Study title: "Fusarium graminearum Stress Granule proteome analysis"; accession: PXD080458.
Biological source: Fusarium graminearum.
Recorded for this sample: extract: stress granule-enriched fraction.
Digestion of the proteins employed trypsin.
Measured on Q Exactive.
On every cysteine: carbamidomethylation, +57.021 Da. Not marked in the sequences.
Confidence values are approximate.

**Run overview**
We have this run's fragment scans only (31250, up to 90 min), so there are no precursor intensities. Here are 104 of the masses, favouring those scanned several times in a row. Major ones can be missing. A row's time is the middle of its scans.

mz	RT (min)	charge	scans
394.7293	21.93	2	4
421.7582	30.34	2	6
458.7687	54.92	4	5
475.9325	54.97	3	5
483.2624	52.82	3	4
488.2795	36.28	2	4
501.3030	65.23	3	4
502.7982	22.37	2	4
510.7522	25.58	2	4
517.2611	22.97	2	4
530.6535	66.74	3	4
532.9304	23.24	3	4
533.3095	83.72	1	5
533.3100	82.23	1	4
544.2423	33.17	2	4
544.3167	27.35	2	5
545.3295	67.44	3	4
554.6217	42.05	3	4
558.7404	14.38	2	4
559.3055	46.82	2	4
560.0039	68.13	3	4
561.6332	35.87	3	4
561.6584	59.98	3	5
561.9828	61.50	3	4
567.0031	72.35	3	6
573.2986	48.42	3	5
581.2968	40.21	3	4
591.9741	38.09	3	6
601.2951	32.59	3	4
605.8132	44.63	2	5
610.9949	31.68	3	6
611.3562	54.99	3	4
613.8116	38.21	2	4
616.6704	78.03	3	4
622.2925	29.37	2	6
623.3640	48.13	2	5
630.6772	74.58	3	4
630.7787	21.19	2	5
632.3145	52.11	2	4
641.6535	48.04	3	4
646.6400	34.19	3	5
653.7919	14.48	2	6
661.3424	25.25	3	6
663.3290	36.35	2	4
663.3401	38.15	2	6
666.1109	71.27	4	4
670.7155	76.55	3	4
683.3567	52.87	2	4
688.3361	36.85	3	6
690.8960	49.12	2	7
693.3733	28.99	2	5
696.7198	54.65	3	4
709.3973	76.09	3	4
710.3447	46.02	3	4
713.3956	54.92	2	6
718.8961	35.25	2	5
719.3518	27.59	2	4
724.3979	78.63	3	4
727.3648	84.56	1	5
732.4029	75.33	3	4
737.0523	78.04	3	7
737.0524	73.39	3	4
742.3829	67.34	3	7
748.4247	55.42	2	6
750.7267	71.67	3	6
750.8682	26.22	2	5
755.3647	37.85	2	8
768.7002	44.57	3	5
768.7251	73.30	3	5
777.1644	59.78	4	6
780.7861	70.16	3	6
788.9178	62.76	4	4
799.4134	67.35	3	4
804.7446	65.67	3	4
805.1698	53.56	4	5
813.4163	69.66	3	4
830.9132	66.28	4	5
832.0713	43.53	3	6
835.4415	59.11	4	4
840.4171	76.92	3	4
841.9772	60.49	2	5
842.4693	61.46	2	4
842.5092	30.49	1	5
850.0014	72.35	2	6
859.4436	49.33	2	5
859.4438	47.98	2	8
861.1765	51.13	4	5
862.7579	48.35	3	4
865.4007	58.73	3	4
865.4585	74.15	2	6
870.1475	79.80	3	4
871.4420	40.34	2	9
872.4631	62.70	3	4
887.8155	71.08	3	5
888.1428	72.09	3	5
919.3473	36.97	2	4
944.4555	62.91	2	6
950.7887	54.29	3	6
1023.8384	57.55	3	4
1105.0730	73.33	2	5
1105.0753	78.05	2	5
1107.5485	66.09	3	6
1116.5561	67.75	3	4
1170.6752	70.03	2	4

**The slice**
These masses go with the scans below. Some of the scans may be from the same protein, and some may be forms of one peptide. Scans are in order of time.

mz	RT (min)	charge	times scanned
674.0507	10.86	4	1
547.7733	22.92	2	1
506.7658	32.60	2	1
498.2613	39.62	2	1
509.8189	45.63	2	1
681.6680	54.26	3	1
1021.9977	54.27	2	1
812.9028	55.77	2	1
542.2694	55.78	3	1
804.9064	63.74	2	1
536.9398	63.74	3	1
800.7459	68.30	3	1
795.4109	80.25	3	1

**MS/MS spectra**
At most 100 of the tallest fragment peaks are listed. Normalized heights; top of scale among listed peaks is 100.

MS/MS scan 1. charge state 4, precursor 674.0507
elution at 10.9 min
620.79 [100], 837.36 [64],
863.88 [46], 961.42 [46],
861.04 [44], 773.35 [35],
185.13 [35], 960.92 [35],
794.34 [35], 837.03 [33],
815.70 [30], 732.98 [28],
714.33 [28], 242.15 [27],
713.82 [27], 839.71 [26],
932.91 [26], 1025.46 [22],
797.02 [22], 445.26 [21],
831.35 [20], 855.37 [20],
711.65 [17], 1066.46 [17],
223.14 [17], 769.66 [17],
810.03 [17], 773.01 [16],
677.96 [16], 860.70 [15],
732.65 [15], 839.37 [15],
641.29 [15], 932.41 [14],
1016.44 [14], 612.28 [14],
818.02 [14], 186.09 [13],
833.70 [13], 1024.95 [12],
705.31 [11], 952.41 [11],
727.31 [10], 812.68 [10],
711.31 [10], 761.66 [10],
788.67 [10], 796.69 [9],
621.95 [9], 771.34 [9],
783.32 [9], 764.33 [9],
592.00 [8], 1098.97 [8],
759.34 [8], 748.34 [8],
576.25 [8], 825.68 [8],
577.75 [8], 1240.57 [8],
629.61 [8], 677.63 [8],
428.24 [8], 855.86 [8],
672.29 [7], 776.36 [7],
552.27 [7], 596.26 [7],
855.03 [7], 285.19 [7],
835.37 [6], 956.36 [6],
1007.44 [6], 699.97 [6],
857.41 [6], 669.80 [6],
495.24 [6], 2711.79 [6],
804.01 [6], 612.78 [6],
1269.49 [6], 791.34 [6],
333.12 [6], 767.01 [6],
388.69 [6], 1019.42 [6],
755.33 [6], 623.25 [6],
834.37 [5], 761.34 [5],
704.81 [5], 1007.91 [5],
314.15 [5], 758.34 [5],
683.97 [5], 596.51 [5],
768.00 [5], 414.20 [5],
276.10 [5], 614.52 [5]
Rank 1: LAGAGQM(ox)QGHGQDADHNNVSEDNRR
Posterior probability: 99%
Labelled peaks: y3 +NRR = 445.26 | y3 2+ = 223.14 | y6 +SED = 776.36 | y6 2+ = 388.69 | y8 2+ +NV = 495.24 | y9 2+ +N = 552.27 | y10 +H = 1240.57 | y10 2+ = 620.79 | y10 3+ = 414.20 | y12 2+ +AD = 713.82 | y13 2+ +D = 771.34 | y14 2+ +Q = 835.37 | y15 2+ +G = 863.88 | y15 3+ = 576.25 | y16 2+ +H = 932.41 | y16 3+ = 621.95 | y17 2+ +G = 960.92 | y18 2+ +Q = 1024.95 | y19 3+ +M(ox) = 732.65 | y21 3+ +GQ = 794.34 | y22 3+ +A = 818.02 | y23 3+ +G = 837.03 | y24 3+ +A = 860.70 | b2 +LA = 185.13 | b3 +G = 242.15 | b14 2+ = 669.80 | b15 2+ +D = 727.31 | y3-NH3 = 428.24 | y6-NH3 = 759.34 | y10-NH3 2+ = 612.28 | y12-H2O 2+ = 704.81 | y12-NH3 2+ = 705.31 | y15-NH3 2+ = 855.37 | y17-NH3 2+ = 952.41 | y18-NH3 2+ = 1016.44 | b11-NH3 = 1007.44 | int. GQ = 186.09 | int. QM(ox) = 276.10 | int. GAGQ = 314.15 | int. GQM(ox) = 333.12 | y12 2+ iso1 = 714.33 | y19 3+ iso1 = 732.98 | y23 3+ iso1 = 837.36 | y24 3+ iso1 = 861.04 | y16 2+ iso1 = 932.91 | y17 2+ iso1 = 961.42 | y18 2+ iso1 = 1025.46

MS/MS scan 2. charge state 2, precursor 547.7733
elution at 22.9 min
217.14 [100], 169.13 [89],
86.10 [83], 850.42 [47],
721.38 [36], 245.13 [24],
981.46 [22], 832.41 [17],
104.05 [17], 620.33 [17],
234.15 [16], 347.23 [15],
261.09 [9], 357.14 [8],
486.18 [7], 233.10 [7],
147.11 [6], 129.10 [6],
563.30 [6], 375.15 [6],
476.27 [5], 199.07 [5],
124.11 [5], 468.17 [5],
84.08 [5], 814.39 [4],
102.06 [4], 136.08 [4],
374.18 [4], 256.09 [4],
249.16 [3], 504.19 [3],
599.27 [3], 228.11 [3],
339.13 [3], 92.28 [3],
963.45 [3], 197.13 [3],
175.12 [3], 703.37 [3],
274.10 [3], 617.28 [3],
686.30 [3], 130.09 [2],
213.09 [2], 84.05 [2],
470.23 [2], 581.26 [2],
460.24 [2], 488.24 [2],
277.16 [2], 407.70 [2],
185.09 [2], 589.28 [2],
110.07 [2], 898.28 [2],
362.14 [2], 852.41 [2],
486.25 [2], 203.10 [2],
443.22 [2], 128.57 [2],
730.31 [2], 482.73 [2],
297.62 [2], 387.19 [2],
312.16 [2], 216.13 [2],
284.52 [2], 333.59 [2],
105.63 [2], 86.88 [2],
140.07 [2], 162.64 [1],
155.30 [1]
Rank 1: IMETGSELSK
Posterior probability: 99%
Labelled peaks: y1 +K = 147.11 | y2 +S = 234.15 | y3 +L = 347.23 | y4 +E = 476.27 | y5 +S = 563.30 | y6 +G = 620.33 | y7 +T = 721.38 | y8 +E = 850.42 | y9 +M = 981.46 | b2 +IM = 245.13 | b3 +E = 374.18 | y1-H2O = 129.10 | y1-NH3 = 130.09 | y2-H2O = 216.13 | y7-H2O = 703.37 | y8-H2O = 832.41 | y9-H2O = 963.45 | b7-H2O = 730.31 | a2 = 217.14 | int. ME-CO = 233.10 | int. GSE-H2O = 256.09 | int. ME = 261.09 | int. GSE = 274.10 | int. MET = 362.14 | int. ETGS = 375.15 | int. GSEL = 387.19 | immonium E-H2O = 84.05 | immonium K-NH3 = 84.08 | immonium L/I = 86.10 | immonium E = 102.06 | immonium M = 104.05

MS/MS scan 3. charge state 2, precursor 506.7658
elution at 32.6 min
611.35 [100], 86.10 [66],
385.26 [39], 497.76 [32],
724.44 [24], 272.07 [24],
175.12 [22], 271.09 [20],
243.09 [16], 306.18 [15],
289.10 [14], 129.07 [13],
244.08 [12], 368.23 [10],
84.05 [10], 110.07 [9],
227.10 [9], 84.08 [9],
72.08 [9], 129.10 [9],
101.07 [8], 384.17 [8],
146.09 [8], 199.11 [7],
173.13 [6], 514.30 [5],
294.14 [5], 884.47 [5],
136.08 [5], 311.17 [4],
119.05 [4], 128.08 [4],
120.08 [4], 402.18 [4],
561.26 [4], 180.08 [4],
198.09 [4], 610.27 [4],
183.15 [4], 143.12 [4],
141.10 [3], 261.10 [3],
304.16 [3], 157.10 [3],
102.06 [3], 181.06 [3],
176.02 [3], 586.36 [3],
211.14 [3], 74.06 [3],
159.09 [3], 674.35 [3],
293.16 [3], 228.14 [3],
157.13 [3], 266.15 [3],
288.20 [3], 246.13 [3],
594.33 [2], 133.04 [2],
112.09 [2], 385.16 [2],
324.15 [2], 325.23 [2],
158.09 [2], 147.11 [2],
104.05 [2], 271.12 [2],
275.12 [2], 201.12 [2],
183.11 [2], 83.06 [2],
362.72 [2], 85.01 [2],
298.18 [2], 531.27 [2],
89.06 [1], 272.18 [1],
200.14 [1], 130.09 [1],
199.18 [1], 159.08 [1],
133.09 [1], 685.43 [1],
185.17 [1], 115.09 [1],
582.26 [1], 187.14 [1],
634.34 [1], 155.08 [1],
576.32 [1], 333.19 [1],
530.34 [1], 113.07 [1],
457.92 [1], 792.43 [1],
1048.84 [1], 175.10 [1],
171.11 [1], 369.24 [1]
Rank 1: QCLPEPLR
Posterior probability: 99%
Labelled peaks: y1 +R = 175.12 | y2 +L = 288.20 | y3 +P = 385.26 | y4 +E = 514.30 | y5 +P = 611.35 | y5 2+ = 306.18 | y6 +L = 724.44 | y6 2+ = 362.72 | y7 +C = 884.47 | b2 +QC = 289.10 | b3 +L = 402.18 | y1-NH3 = 158.09 | y3-NH3 = 368.23 | y5-NH3 = 594.33 | b2-H2O = 271.09 | b2-NH3 = 272.07 | b3-H2O = 384.17 | b3-NH3 = 385.16 | b5-H2O = 610.27 | a1 = 101.07 | a2 = 261.10 | p-H2O 2+ = 497.76 | int. LP-CO = 183.15 | int. PE-CO = 199.11 | int. LP = 211.14 | int. PE = 227.10 | immonium E-H2O = 84.05 | immonium L/I = 86.10 | immonium E = 102.06 | immonium R-NH3 = 112.09 | immonium C(cam) = 133.04

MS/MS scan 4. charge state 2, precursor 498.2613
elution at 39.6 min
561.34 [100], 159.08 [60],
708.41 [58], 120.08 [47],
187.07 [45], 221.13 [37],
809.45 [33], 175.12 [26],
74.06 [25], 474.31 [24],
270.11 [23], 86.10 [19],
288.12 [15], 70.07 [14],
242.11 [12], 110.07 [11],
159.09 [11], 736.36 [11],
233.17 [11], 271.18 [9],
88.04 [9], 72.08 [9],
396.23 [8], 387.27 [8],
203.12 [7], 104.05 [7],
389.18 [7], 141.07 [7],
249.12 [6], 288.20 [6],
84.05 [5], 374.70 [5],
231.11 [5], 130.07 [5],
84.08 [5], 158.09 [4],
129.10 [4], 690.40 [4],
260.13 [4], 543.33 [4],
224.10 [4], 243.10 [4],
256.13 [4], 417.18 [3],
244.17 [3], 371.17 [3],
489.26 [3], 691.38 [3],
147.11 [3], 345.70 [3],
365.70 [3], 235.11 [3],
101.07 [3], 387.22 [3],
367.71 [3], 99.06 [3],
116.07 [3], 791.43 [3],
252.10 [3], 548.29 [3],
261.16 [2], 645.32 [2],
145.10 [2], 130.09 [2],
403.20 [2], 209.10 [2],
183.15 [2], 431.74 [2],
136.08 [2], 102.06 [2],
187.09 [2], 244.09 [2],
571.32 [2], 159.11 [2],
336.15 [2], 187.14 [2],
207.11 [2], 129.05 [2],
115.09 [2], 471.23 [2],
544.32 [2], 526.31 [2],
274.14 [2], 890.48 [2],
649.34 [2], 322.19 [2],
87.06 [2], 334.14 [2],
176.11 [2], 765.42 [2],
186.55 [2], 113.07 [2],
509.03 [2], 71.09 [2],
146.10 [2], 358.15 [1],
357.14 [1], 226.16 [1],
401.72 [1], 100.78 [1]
Rank 1: DATFSSVLR
Posterior probability: 99%
Labelled peaks: y1 +R = 175.12 | y2 +L = 288.20 | y3 +V = 387.27 | y4 +S = 474.31 | y5 +S = 561.34 | y6 +F = 708.41 | y7 +T = 809.45 | b2 +DA = 187.07 | b3 +T = 288.12 | y1-NH3 = 158.09 | y2-NH3 = 271.18 | y5-H2O = 543.33 | y6-H2O = 690.40 | y6-NH3 = 691.38 | y6-H2O 2+ = 345.70 | y7-H2O 2+ = 396.23 | y8-H2O 2+ = 431.74 | b3-H2O = 270.11 | b4-H2O = 417.18 | a1 = 88.04 | a2 = 159.08 | a3 = 260.13 | p-H2O 2+ = 489.26 | int. FS-CO = 207.11 | int. TF-CO = 221.13 | int. TF-H2O = 231.11 | int. FS = 235.11 | int. TF = 249.12 | int. SSV-H2O = 256.13 | int. SSV = 274.14 | int. TFS = 336.15 | int. SSVL = 387.22 | immonium V = 72.08 | immonium T = 74.06 | immonium L/I = 86.10 | immonium F = 120.08

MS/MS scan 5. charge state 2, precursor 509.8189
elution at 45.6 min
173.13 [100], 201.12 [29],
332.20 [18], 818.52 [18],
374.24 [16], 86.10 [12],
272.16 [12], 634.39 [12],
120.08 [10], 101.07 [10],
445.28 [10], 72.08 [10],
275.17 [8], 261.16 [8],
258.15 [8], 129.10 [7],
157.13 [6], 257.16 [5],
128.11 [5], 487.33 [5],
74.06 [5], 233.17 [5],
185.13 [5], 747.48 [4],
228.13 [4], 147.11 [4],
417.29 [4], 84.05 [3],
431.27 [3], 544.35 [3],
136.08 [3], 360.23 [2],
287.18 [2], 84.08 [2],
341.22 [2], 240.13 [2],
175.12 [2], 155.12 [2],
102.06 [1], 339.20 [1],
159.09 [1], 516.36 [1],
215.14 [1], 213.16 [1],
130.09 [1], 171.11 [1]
Rank 1: TVAIFIVQK
Posterior probability: 99%
Labelled peaks: y1 +K = 147.11 | y2 +Q = 275.17 | y3 +V = 374.24 | y4 +I = 487.33 | y5 +F = 634.39 | y6 +I = 747.48 | y7 +A = 818.52 | b2 +TV = 201.12 | b3 +A = 272.16 | y1-H2O = 129.10 | y1-NH3 = 130.09 | y2-H2O = 257.16 | y2-NH3 = 258.15 | a1 = 74.06 | a2 = 173.13 | int. AI-CO = 157.13 | int. VA = 171.11 | int. AI = 185.13 | int. IV = 213.16 | int. VQ = 228.13 | int. IF-CO = 233.17 | int. IF = 261.16 | int. AIF = 332.20 | int. IVQ = 341.22 | int. FIV = 360.23 | int. VAIF = 431.27 | int. AIFI = 445.28 | immonium V = 72.08 | immonium Q-NH3 = 84.05 | immonium K-NH3 = 84.08 | immonium L/I = 86.10 | immonium Q = 101.07 | immonium F = 120.08

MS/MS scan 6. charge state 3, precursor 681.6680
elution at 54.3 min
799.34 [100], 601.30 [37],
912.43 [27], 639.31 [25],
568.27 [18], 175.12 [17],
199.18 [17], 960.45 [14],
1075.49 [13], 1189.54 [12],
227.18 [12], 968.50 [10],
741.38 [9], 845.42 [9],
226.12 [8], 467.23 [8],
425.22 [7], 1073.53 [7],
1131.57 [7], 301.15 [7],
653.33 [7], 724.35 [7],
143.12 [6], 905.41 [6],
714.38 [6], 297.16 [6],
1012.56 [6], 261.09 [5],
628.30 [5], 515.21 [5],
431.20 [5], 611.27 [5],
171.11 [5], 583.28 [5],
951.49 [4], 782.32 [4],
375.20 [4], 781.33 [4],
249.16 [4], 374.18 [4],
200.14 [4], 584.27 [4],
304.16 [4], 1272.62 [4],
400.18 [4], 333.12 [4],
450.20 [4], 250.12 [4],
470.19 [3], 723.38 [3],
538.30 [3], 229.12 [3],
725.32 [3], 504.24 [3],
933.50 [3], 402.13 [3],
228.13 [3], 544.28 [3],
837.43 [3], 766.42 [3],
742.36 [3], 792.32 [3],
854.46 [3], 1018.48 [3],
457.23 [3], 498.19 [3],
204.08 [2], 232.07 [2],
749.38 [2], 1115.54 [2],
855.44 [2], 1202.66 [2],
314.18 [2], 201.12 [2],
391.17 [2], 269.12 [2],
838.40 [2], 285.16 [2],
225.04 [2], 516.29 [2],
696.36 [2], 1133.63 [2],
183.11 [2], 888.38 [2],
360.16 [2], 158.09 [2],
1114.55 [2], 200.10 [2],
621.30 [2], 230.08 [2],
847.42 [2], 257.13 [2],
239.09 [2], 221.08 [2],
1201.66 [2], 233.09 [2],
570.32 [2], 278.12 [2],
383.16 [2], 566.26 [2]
Rank 1: ILLDDNGLNYICATYER
Posterior probability: 99%
Labelled peaks: y1 +R = 175.12 | y2 +E = 304.16 | y3 +Y = 467.23 | y4 +T = 568.27 | y5 +A = 639.31 | y6 +C = 799.34 | y6 2+ = 400.18 | y7 +I = 912.43 | y8 +Y = 1075.49 | y9 +N = 1189.54 | b2 +IL = 227.18 | b5 +LDD = 570.32 | b7 +NG = 741.38 | b8 +L = 854.46 | b9 +N = 968.50 | b10 +Y = 1131.57 | y1-NH3 = 158.09 | y3-NH3 = 450.20 | y5-H2O = 621.30 | y6-H2O = 781.33 | y6-NH3 = 782.32 | y6-H2O 2+ = 391.17 | b7-H2O = 723.38 | b7-NH3 = 724.35 | b8-NH3 = 837.43 | b9-NH3 = 951.49 | b10-NH3 = 1114.55 | a2 = 199.18 | int. GL-CO = 143.12 | int. GL = 171.11 | int. LN-CO = 200.14 | int. LD-CO = 201.12 | int. CA-CO = 204.08 | int. LN = 228.13 | int. LD = 229.12 | int. DN = 230.08 | int. CA = 232.07 | int. NY-CO = 250.12 | int. NY = 278.12 | int. NGL = 285.16 | int. CAT = 333.12 | int. DDNG = 402.13 | b10-NH3 iso1 = 1115.54

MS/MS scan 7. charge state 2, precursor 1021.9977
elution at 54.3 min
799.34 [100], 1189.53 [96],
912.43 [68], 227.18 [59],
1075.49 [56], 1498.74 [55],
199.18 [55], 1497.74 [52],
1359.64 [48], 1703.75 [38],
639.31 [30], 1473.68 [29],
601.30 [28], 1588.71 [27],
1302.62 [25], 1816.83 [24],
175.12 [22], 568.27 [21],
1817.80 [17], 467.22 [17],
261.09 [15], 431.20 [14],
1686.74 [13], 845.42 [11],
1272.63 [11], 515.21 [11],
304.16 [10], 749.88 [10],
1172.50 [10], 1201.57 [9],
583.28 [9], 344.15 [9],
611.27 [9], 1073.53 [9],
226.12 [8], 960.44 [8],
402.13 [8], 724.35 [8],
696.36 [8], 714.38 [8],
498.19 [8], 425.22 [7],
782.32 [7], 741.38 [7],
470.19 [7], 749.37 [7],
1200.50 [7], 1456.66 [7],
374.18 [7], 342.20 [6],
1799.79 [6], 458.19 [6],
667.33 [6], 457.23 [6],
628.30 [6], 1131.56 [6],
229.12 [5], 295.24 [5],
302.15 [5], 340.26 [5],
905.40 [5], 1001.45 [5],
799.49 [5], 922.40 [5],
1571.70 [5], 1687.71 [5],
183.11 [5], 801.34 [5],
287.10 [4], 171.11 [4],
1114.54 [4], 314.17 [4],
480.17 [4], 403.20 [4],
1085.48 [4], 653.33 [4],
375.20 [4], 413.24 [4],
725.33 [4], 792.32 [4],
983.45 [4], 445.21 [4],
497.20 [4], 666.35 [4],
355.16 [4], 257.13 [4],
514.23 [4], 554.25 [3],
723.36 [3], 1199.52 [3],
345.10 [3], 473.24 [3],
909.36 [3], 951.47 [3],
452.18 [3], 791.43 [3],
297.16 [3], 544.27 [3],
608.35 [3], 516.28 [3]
The same neutral mass as scan 6, in a different charge state and at about the same time. Shared peaks include scan 6's y2, y3, y4, y5, y6, y7, y8 and y9.
Rank 1: ILLDDNGLNYICATYER
Posterior probability: 99%
Labelled peaks: y1 +R = 175.12 | y2 +E = 304.16 | y3 +Y = 467.22 | y4 +T = 568.27 | y5 +A = 639.31 | y6 +C = 799.34 | y7 +I = 912.43 | y8 +Y = 1075.49 | y9 +N = 1189.53 | y10 +L = 1302.62 | y11 +G = 1359.64 | y12 +N = 1473.68 | y13 +D = 1588.71 | y14 +D = 1703.75 | y15 +L = 1816.83 | b2 +IL = 227.18 | b3 +L = 340.26 | b7 = 741.38 | b10 +LNY = 1131.56 | y6-NH3 = 782.32 | y9-NH3 = 1172.50 | y12-NH3 = 1456.66 | y15-NH3 = 1799.79 | b6-H2O = 666.35 | b6-NH3 = 667.33 | b7-H2O = 723.36 | b7-NH3 = 724.35 | b10-NH3 = 1114.54 | a2 = 199.18 | int. GL = 171.11 | int. LD = 229.12 | int. DNG = 287.10 | int. LLD = 342.20 | int. LDD = 344.15 | int. DDN = 345.10 | int. DDNG = 402.13 | int. LLDD = 457.23 | int. LDDN = 458.19

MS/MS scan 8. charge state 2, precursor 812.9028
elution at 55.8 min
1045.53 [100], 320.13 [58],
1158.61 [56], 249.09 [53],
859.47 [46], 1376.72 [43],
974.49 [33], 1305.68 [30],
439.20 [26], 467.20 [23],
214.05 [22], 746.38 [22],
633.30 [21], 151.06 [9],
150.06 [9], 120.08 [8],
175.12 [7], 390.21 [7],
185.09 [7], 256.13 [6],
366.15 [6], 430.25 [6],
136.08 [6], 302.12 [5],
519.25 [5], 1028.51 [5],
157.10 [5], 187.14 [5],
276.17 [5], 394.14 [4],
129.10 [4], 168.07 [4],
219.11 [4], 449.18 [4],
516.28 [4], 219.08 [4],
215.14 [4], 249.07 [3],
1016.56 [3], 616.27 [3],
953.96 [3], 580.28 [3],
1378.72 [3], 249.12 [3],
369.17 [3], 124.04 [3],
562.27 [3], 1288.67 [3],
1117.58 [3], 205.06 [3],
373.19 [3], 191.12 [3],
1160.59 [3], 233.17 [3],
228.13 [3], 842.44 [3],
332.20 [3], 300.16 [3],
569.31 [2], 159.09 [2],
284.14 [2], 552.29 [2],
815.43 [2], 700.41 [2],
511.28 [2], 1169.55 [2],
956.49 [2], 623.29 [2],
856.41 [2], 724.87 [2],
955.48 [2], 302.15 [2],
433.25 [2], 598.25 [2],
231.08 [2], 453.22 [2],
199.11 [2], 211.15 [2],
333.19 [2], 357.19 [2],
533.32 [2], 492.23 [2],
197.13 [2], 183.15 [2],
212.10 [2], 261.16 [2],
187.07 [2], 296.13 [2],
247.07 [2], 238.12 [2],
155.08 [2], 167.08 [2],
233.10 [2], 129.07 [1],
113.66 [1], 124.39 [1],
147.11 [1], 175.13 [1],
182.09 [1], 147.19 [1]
Rank 1: TM(ox)AFIADLLNENTR
Posterior probability: 99%
Labelled peaks: y1 +R = 175.12 | y2 +T = 276.17 | y3 +N = 390.21 | y4 +E = 519.25 | y5 +N = 633.30 | y6 +L = 746.38 | y7 +L = 859.47 | y8 +D = 974.49 | y9 +A = 1045.53 | y10 +I = 1158.61 | y11 +F = 1305.68 | y12 +A = 1376.72 | b2 +TM(ox) = 249.09 | b3 +A = 320.13 | b4 +F = 467.20 | b5 +I = 580.28 | y3-NH3 = 373.19 | y5-NH3 = 616.27 | y7-NH3 = 842.44 | y8-H2O = 956.49 | y9-NH3 = 1028.51 | y11-NH3 = 1288.67 | b2-CH4SO = 185.09 | b2-H2O = 231.08 | b3-CH4SO = 256.13 | b3-H2O = 302.12 | b4-H2O = 449.18 | b5-CH4SO = 516.28 | b5-H2O = 562.27 | b8-CH4SO = 815.43 | a4 = 439.20 | a5 = 552.29 | int. AD = 187.07 | int. AF-CO = 191.12 | int. M(ox)A = 219.08 | int. AF = 219.11 | int. LN = 228.13 | int. IAD = 300.16 | int. AFI = 332.20 | int. M(ox)AF = 366.15 | immonium F = 120.08

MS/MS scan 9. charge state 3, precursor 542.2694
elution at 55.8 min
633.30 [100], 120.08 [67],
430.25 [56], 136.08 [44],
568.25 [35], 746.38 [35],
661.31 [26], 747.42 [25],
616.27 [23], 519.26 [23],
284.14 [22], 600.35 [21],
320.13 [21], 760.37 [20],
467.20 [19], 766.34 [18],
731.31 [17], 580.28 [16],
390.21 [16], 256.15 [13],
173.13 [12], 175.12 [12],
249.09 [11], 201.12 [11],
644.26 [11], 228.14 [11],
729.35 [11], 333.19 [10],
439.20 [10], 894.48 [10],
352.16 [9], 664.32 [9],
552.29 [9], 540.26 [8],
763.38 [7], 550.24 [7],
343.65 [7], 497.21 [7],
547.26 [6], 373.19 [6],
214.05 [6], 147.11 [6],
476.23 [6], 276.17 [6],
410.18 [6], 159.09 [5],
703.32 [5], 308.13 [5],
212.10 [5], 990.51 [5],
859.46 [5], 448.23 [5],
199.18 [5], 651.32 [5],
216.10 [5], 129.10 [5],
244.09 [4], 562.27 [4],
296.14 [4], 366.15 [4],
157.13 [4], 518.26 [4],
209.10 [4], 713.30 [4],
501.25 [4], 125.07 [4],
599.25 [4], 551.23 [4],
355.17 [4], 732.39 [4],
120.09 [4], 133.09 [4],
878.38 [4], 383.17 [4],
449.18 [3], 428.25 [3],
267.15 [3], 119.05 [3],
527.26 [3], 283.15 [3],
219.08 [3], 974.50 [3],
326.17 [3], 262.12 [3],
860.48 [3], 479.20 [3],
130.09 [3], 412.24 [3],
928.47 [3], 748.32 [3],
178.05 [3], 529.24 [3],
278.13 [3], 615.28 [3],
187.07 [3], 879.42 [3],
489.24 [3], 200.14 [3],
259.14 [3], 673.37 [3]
Same neutral mass as scan 8, in a different charge state and at about the same time. The peaks in common include scan 8's y1, y2, y3, y4, y5, y6, y7 and y8.
Rank 1: TM(ox)AFIADLLNENTR
Posterior probability: 99%
Labelled peaks: y1 +R = 175.12 | y2 +T = 276.17 | y3 +N = 390.21 | y4 +E = 519.26 | y5 +N = 633.30 | y6 +L = 746.38 | y7 +L = 859.46 | y8 +D = 974.50 | b2 +TM(ox) = 249.09 | b3 +A = 320.13 | b4 +F = 467.20 | b5 +I = 580.28 | b6 +A = 651.32 | b7 +D = 766.34 | y2-NH3 = 259.14 | y3-NH3 = 373.19 | y4-H2O = 501.25 | y5-H2O = 615.28 | y5-NH3 = 616.27 | y6-NH3 = 729.35 | b4-H2O = 449.18 | b5-H2O = 562.27 | a4 = 439.20 | int. AD = 187.07 | int. LN-CO = 200.14 | int. NT = 216.10 | int. M(ox)A = 219.08 | int. LN = 228.14 | int. NE = 244.09 | int. M(ox)AF = 366.15 | immonium F = 120.08

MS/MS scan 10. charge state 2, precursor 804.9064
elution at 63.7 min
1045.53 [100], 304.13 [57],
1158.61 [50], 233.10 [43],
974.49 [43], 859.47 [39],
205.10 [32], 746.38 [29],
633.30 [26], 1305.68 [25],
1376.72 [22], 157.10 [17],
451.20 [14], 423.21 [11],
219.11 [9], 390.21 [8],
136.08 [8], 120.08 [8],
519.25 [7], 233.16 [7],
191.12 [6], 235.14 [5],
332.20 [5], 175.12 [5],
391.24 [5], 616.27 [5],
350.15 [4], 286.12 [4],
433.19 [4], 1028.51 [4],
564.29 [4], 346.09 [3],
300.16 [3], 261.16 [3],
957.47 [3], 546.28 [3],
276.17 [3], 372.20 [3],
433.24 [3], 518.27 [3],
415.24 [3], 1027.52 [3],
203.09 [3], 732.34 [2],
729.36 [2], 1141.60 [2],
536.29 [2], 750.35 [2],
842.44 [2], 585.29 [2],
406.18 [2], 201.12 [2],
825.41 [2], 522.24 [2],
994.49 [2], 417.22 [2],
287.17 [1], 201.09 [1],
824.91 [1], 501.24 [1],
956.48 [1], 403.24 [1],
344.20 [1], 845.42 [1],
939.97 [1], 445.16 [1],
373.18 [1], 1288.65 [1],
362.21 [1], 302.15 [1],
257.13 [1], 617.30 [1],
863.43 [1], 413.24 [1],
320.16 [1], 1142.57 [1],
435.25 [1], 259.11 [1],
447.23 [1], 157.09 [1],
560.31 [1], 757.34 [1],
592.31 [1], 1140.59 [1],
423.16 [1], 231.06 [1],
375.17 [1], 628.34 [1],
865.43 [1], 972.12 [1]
Against scan 9, the neutral mass is about 15.99 Da lighter. Recurring here: scan 9's y1, y2, y3, y4, y5, y6, y7 and y8. Shifted by that mass: that scan's b2 to 233.10, b3 to 304.13, b4 to 451.20, b5 to 564.29, b7 to 750.35.
Rank 1: TMAFIADLLNENTR
Posterior probability: 99%
Labelled peaks: y1 +R = 175.12 | y2 +T = 276.17 | y3 +N = 390.21 | y4 +E = 519.25 | y5 +N = 633.30 | y6 +L = 746.38 | y7 +L = 859.47 | y8 +D = 974.49 | y9 +A = 1045.53 | y10 +I = 1158.61 | y11 +F = 1305.68 | y12 +A = 1376.72 | b2 +TM = 233.10 | b3 +A = 304.13 | b4 +F = 451.20 | b5 +I = 564.29 | b7 +AD = 750.35 | y3-H2O = 372.20 | y3-NH3 = 373.18 | y4-H2O = 501.24 | y5-NH3 = 616.27 | y6-NH3 = 729.36 | y7-NH3 = 842.44 | y8-H2O = 956.48 | y8-NH3 = 957.47 | y9-H2O = 1027.52 | y9-NH3 = 1028.51 | y10-H2O = 1140.59 | y10-NH3 = 1141.60 | y11-NH3 = 1288.65 | b3-H2O = 286.12 | b4-H2O = 433.19 | b5-H2O = 546.28 | b7-H2O = 732.34 | b8-H2O = 845.42 | a2 = 205.10 | a4 = 423.21 | a5 = 536.29 | int. AF-CO = 191.12 | int. MA = 203.09 | int. AF = 219.11 | int. FI-CO = 233.16 | int. FI = 261.16 | int. IAD = 300.16 | int. AFI = 332.20 | int. MAF = 350.15 | int. AFIA = 403.24 | int. IADL = 413.24 | int. FIAD = 447.23 | immonium F = 120.08

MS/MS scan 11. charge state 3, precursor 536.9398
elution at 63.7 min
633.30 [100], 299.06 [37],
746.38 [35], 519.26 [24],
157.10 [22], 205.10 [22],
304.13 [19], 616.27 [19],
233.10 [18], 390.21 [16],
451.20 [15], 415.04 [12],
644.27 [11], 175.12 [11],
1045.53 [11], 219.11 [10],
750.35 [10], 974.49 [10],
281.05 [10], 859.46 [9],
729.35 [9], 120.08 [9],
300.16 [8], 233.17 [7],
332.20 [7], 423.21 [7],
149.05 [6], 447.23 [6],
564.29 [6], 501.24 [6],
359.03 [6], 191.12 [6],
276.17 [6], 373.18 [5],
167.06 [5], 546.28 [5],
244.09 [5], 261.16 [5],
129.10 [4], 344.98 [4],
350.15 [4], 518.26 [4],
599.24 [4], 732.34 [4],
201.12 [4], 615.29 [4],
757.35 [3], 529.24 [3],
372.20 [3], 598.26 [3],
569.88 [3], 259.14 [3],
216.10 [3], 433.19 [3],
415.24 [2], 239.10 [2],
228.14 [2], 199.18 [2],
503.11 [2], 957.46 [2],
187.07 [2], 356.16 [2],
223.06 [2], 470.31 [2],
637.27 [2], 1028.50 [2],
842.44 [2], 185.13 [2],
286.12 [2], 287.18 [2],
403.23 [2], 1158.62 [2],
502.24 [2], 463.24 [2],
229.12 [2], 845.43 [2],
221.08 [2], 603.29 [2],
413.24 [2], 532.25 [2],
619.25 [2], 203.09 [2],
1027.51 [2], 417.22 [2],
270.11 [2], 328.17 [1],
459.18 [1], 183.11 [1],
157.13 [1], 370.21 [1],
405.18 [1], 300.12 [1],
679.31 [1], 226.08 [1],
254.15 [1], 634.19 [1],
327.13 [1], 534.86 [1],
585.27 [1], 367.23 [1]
Same neutral mass as scan 10, at another charge and at about the same time. The peaks in common include that scan's y3, y4, y5, y6, y7, y8, y9 and y10.
Rank 1: TMAFIADLLNENTR
Posterior probability: 99%
Labelled peaks: y1 +R = 175.12 | y2 +T = 276.17 | y3 +N = 390.21 | y4 +E = 519.26 | y5 +N = 633.30 | y6 +L = 746.38 | y7 +L = 859.46 | y8 +D = 974.49 | y9 +A = 1045.53 | y10 +I = 1158.62 | b2 +TM = 233.10 | b3 +A = 304.13 | b4 +F = 451.20 | b5 +I = 564.29 | b7 +AD = 750.35 | y2-NH3 = 259.14 | y3-H2O = 372.20 | y3-NH3 = 373.18 | y4-H2O = 501.24 | y5-H2O = 615.29 | y5-NH3 = 616.27 | y6-NH3 = 729.35 | y7-NH3 = 842.44 | y8-NH3 = 957.46 | y9-H2O = 1027.51 | y9-NH3 = 1028.50 | b3-H2O = 286.12 | b4-H2O = 433.19 | b5-H2O = 546.28 | b7-H2O = 732.34 | b8-H2O = 845.43 | a2 = 205.10 | a4 = 423.21 | int. IA-CO = 157.13 | int. IA = 185.13 | int. AD = 187.07 | int. AF-CO = 191.12 | int. DL-CO = 201.12 | int. MA = 203.09 | int. NT = 216.10 | int. AF = 219.11 | int. NE-H2O = 226.08 | int. LN = 228.14 | int. DL = 229.12 | int. FI-CO = 233.17 | int. NE = 244.09 | int. FI = 261.16 | int. IAD = 300.16 | int. AFI = 332.20 | int. MAF = 350.15 | int. AFIA = 403.23 | int. IADL = 413.24 | int. FIAD = 447.23 | int. NENT = 459.18 | int. MAFI = 463.24 | immonium F = 120.08

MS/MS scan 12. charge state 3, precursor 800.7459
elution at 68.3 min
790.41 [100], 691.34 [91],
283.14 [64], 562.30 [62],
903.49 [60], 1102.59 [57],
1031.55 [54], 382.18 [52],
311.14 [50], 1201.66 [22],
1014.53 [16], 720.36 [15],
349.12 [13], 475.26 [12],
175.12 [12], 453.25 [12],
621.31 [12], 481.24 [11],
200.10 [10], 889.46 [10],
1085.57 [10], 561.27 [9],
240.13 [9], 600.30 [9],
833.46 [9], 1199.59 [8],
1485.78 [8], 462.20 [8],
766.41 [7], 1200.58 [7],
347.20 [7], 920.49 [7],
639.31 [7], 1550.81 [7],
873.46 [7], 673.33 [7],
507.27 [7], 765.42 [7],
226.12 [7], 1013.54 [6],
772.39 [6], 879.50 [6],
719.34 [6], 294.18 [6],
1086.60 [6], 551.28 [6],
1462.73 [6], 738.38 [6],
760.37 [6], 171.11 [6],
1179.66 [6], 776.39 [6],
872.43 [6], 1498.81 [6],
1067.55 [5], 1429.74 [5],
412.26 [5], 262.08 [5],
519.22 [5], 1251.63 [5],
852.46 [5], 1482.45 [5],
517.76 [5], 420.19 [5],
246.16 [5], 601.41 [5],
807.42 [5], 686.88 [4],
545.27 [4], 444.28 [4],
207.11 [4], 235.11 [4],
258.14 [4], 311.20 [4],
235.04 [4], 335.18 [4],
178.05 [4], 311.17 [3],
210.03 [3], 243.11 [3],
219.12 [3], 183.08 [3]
Rank 1: FYAVGTVLSNM(ox)VAQLVESQTAR
Posterior probability: 99%
Labelled peaks: y1 +R = 175.12 | y2 +A = 246.16 | y3 +T = 347.20 | y4 +Q = 475.26 | y5 +S = 562.30 | y6 +E = 691.34 | y7 +V = 790.41 | y8 +L = 903.49 | y9 +Q = 1031.55 | y10 +A = 1102.59 | y11 +V = 1201.66 | y13 +NM(ox) = 1462.73 | b2 +FY = 311.14 | b3 +A = 382.18 | b4 +V = 481.24 | b6 +GT = 639.31 | b7 +V = 738.38 | y5-NH3 = 545.27 | y6-H2O = 673.33 | y7-H2O = 772.39 | y9-H2O = 1013.54 | y9-NH3 = 1014.53 | y9-H2O 2+ = 507.27 | y10-NH3 = 1085.57 | y14-CH4SO = 1485.78 | b6-H2O = 621.31 | b8-H2O = 833.46 | b9-H2O = 920.49 | a2 = 283.14 | a4 = 453.25 | int. AV = 171.11 | int. AQ = 200.10 | int. YA-CO = 207.11 | int. YA = 235.11 | int. VGT-H2O = 240.13 | int. VGT = 258.14 | int. NM(ox) = 262.08 | int. SNM(ox) = 349.12 | int. VAQL = 412.26

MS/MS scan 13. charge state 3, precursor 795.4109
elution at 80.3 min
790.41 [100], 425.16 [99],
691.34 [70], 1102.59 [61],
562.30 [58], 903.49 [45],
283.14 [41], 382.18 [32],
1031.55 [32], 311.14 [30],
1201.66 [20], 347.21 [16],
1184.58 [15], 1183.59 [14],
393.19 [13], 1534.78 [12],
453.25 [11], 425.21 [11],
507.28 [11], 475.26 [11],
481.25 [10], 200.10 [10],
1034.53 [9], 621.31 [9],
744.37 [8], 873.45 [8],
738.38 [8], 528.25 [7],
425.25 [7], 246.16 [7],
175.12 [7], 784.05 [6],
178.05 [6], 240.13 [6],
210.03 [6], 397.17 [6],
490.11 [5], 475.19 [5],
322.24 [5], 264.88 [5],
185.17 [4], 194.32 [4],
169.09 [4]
Relative to scan 12, the neutral mass is about 16.01 Da lighter. Shared peaks include that scan's y4, y5, y6, y7, y8, y9, y10 and y11.
Rank 1: FYAVGTVLSNMVAQLVESQTAR
Posterior probability: 99%
Labelled peaks: y1 +R = 175.12 | y2 +A = 246.16 | y3 +T = 347.21 | y4 +Q = 475.26 | y5 +S = 562.30 | y6 +E = 691.34 | y7 +V = 790.41 | y8 +L = 903.49 | y9 +Q = 1031.55 | y10 +A = 1102.59 | y11 +V = 1201.66 | b2 +FY = 311.14 | b3 +A = 382.18 | b4 +V = 481.25 | b7 +GTV = 738.38 | b11 = 1183.59 | y9-H2O 2+ = 507.28 | b6-H2O = 621.31 | b10-H2O = 1034.53 | a2 = 283.14 | a4 = 453.25 | int. AQ = 200.10

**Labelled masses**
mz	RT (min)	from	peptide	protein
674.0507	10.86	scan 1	LAGAGQM(ox)QGHGQDADHNNVSEDNRR	Uncharacterized protein (A0A2H3GWD6)
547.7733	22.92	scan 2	IMETGSELSK	Uncharacterized protein (A0A2H3GWD6)
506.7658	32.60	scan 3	QCLPEPLR	Uncharacterized protein (A0A2H3GWD6)
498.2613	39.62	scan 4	DATFSSVLR	Uncharacterized protein (A0A2H3GWD6)
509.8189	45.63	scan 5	TVAIFIVQK	Uncharacterized protein (A0A2H3GWD6)
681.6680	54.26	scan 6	ILLDDNGLNYICATYER	Uncharacterized protein (A0A2H3GWD6)
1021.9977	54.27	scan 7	ILLDDNGLNYICATYER	Uncharacterized protein (A0A2H3GWD6)
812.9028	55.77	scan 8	TM(ox)AFIADLLNENTR	Uncharacterized protein (A0A2H3GWD6)
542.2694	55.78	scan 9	TM(ox)AFIADLLNENTR	Uncharacterized protein (A0A2H3GWD6)
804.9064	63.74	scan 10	TMAFIADLLNENTR	Uncharacterized protein (A0A2H3GWD6)
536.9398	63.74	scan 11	TMAFIADLLNENTR	Uncharacterized protein (A0A2H3GWD6)
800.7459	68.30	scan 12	FYAVGTVLSNM(ox)VAQLVESQTAR	Uncharacterized protein (A0A2H3GWD6)
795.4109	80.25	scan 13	FYAVGTVLSNMVAQLVESQTAR	Uncharacterized protein (A0A2H3GWD6)

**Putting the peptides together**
- Scans 1, 2, 3, 4, 5, 6, 7, 8, 9, 10, 11, 12 and 13: 8 peptides of Uncharacterized protein (FUG_LOCUS306131, A0A2H3GWD6, Gibberella zeae). These scans cover residues 59-97, 232-289 and 313-329 of its 360 residues.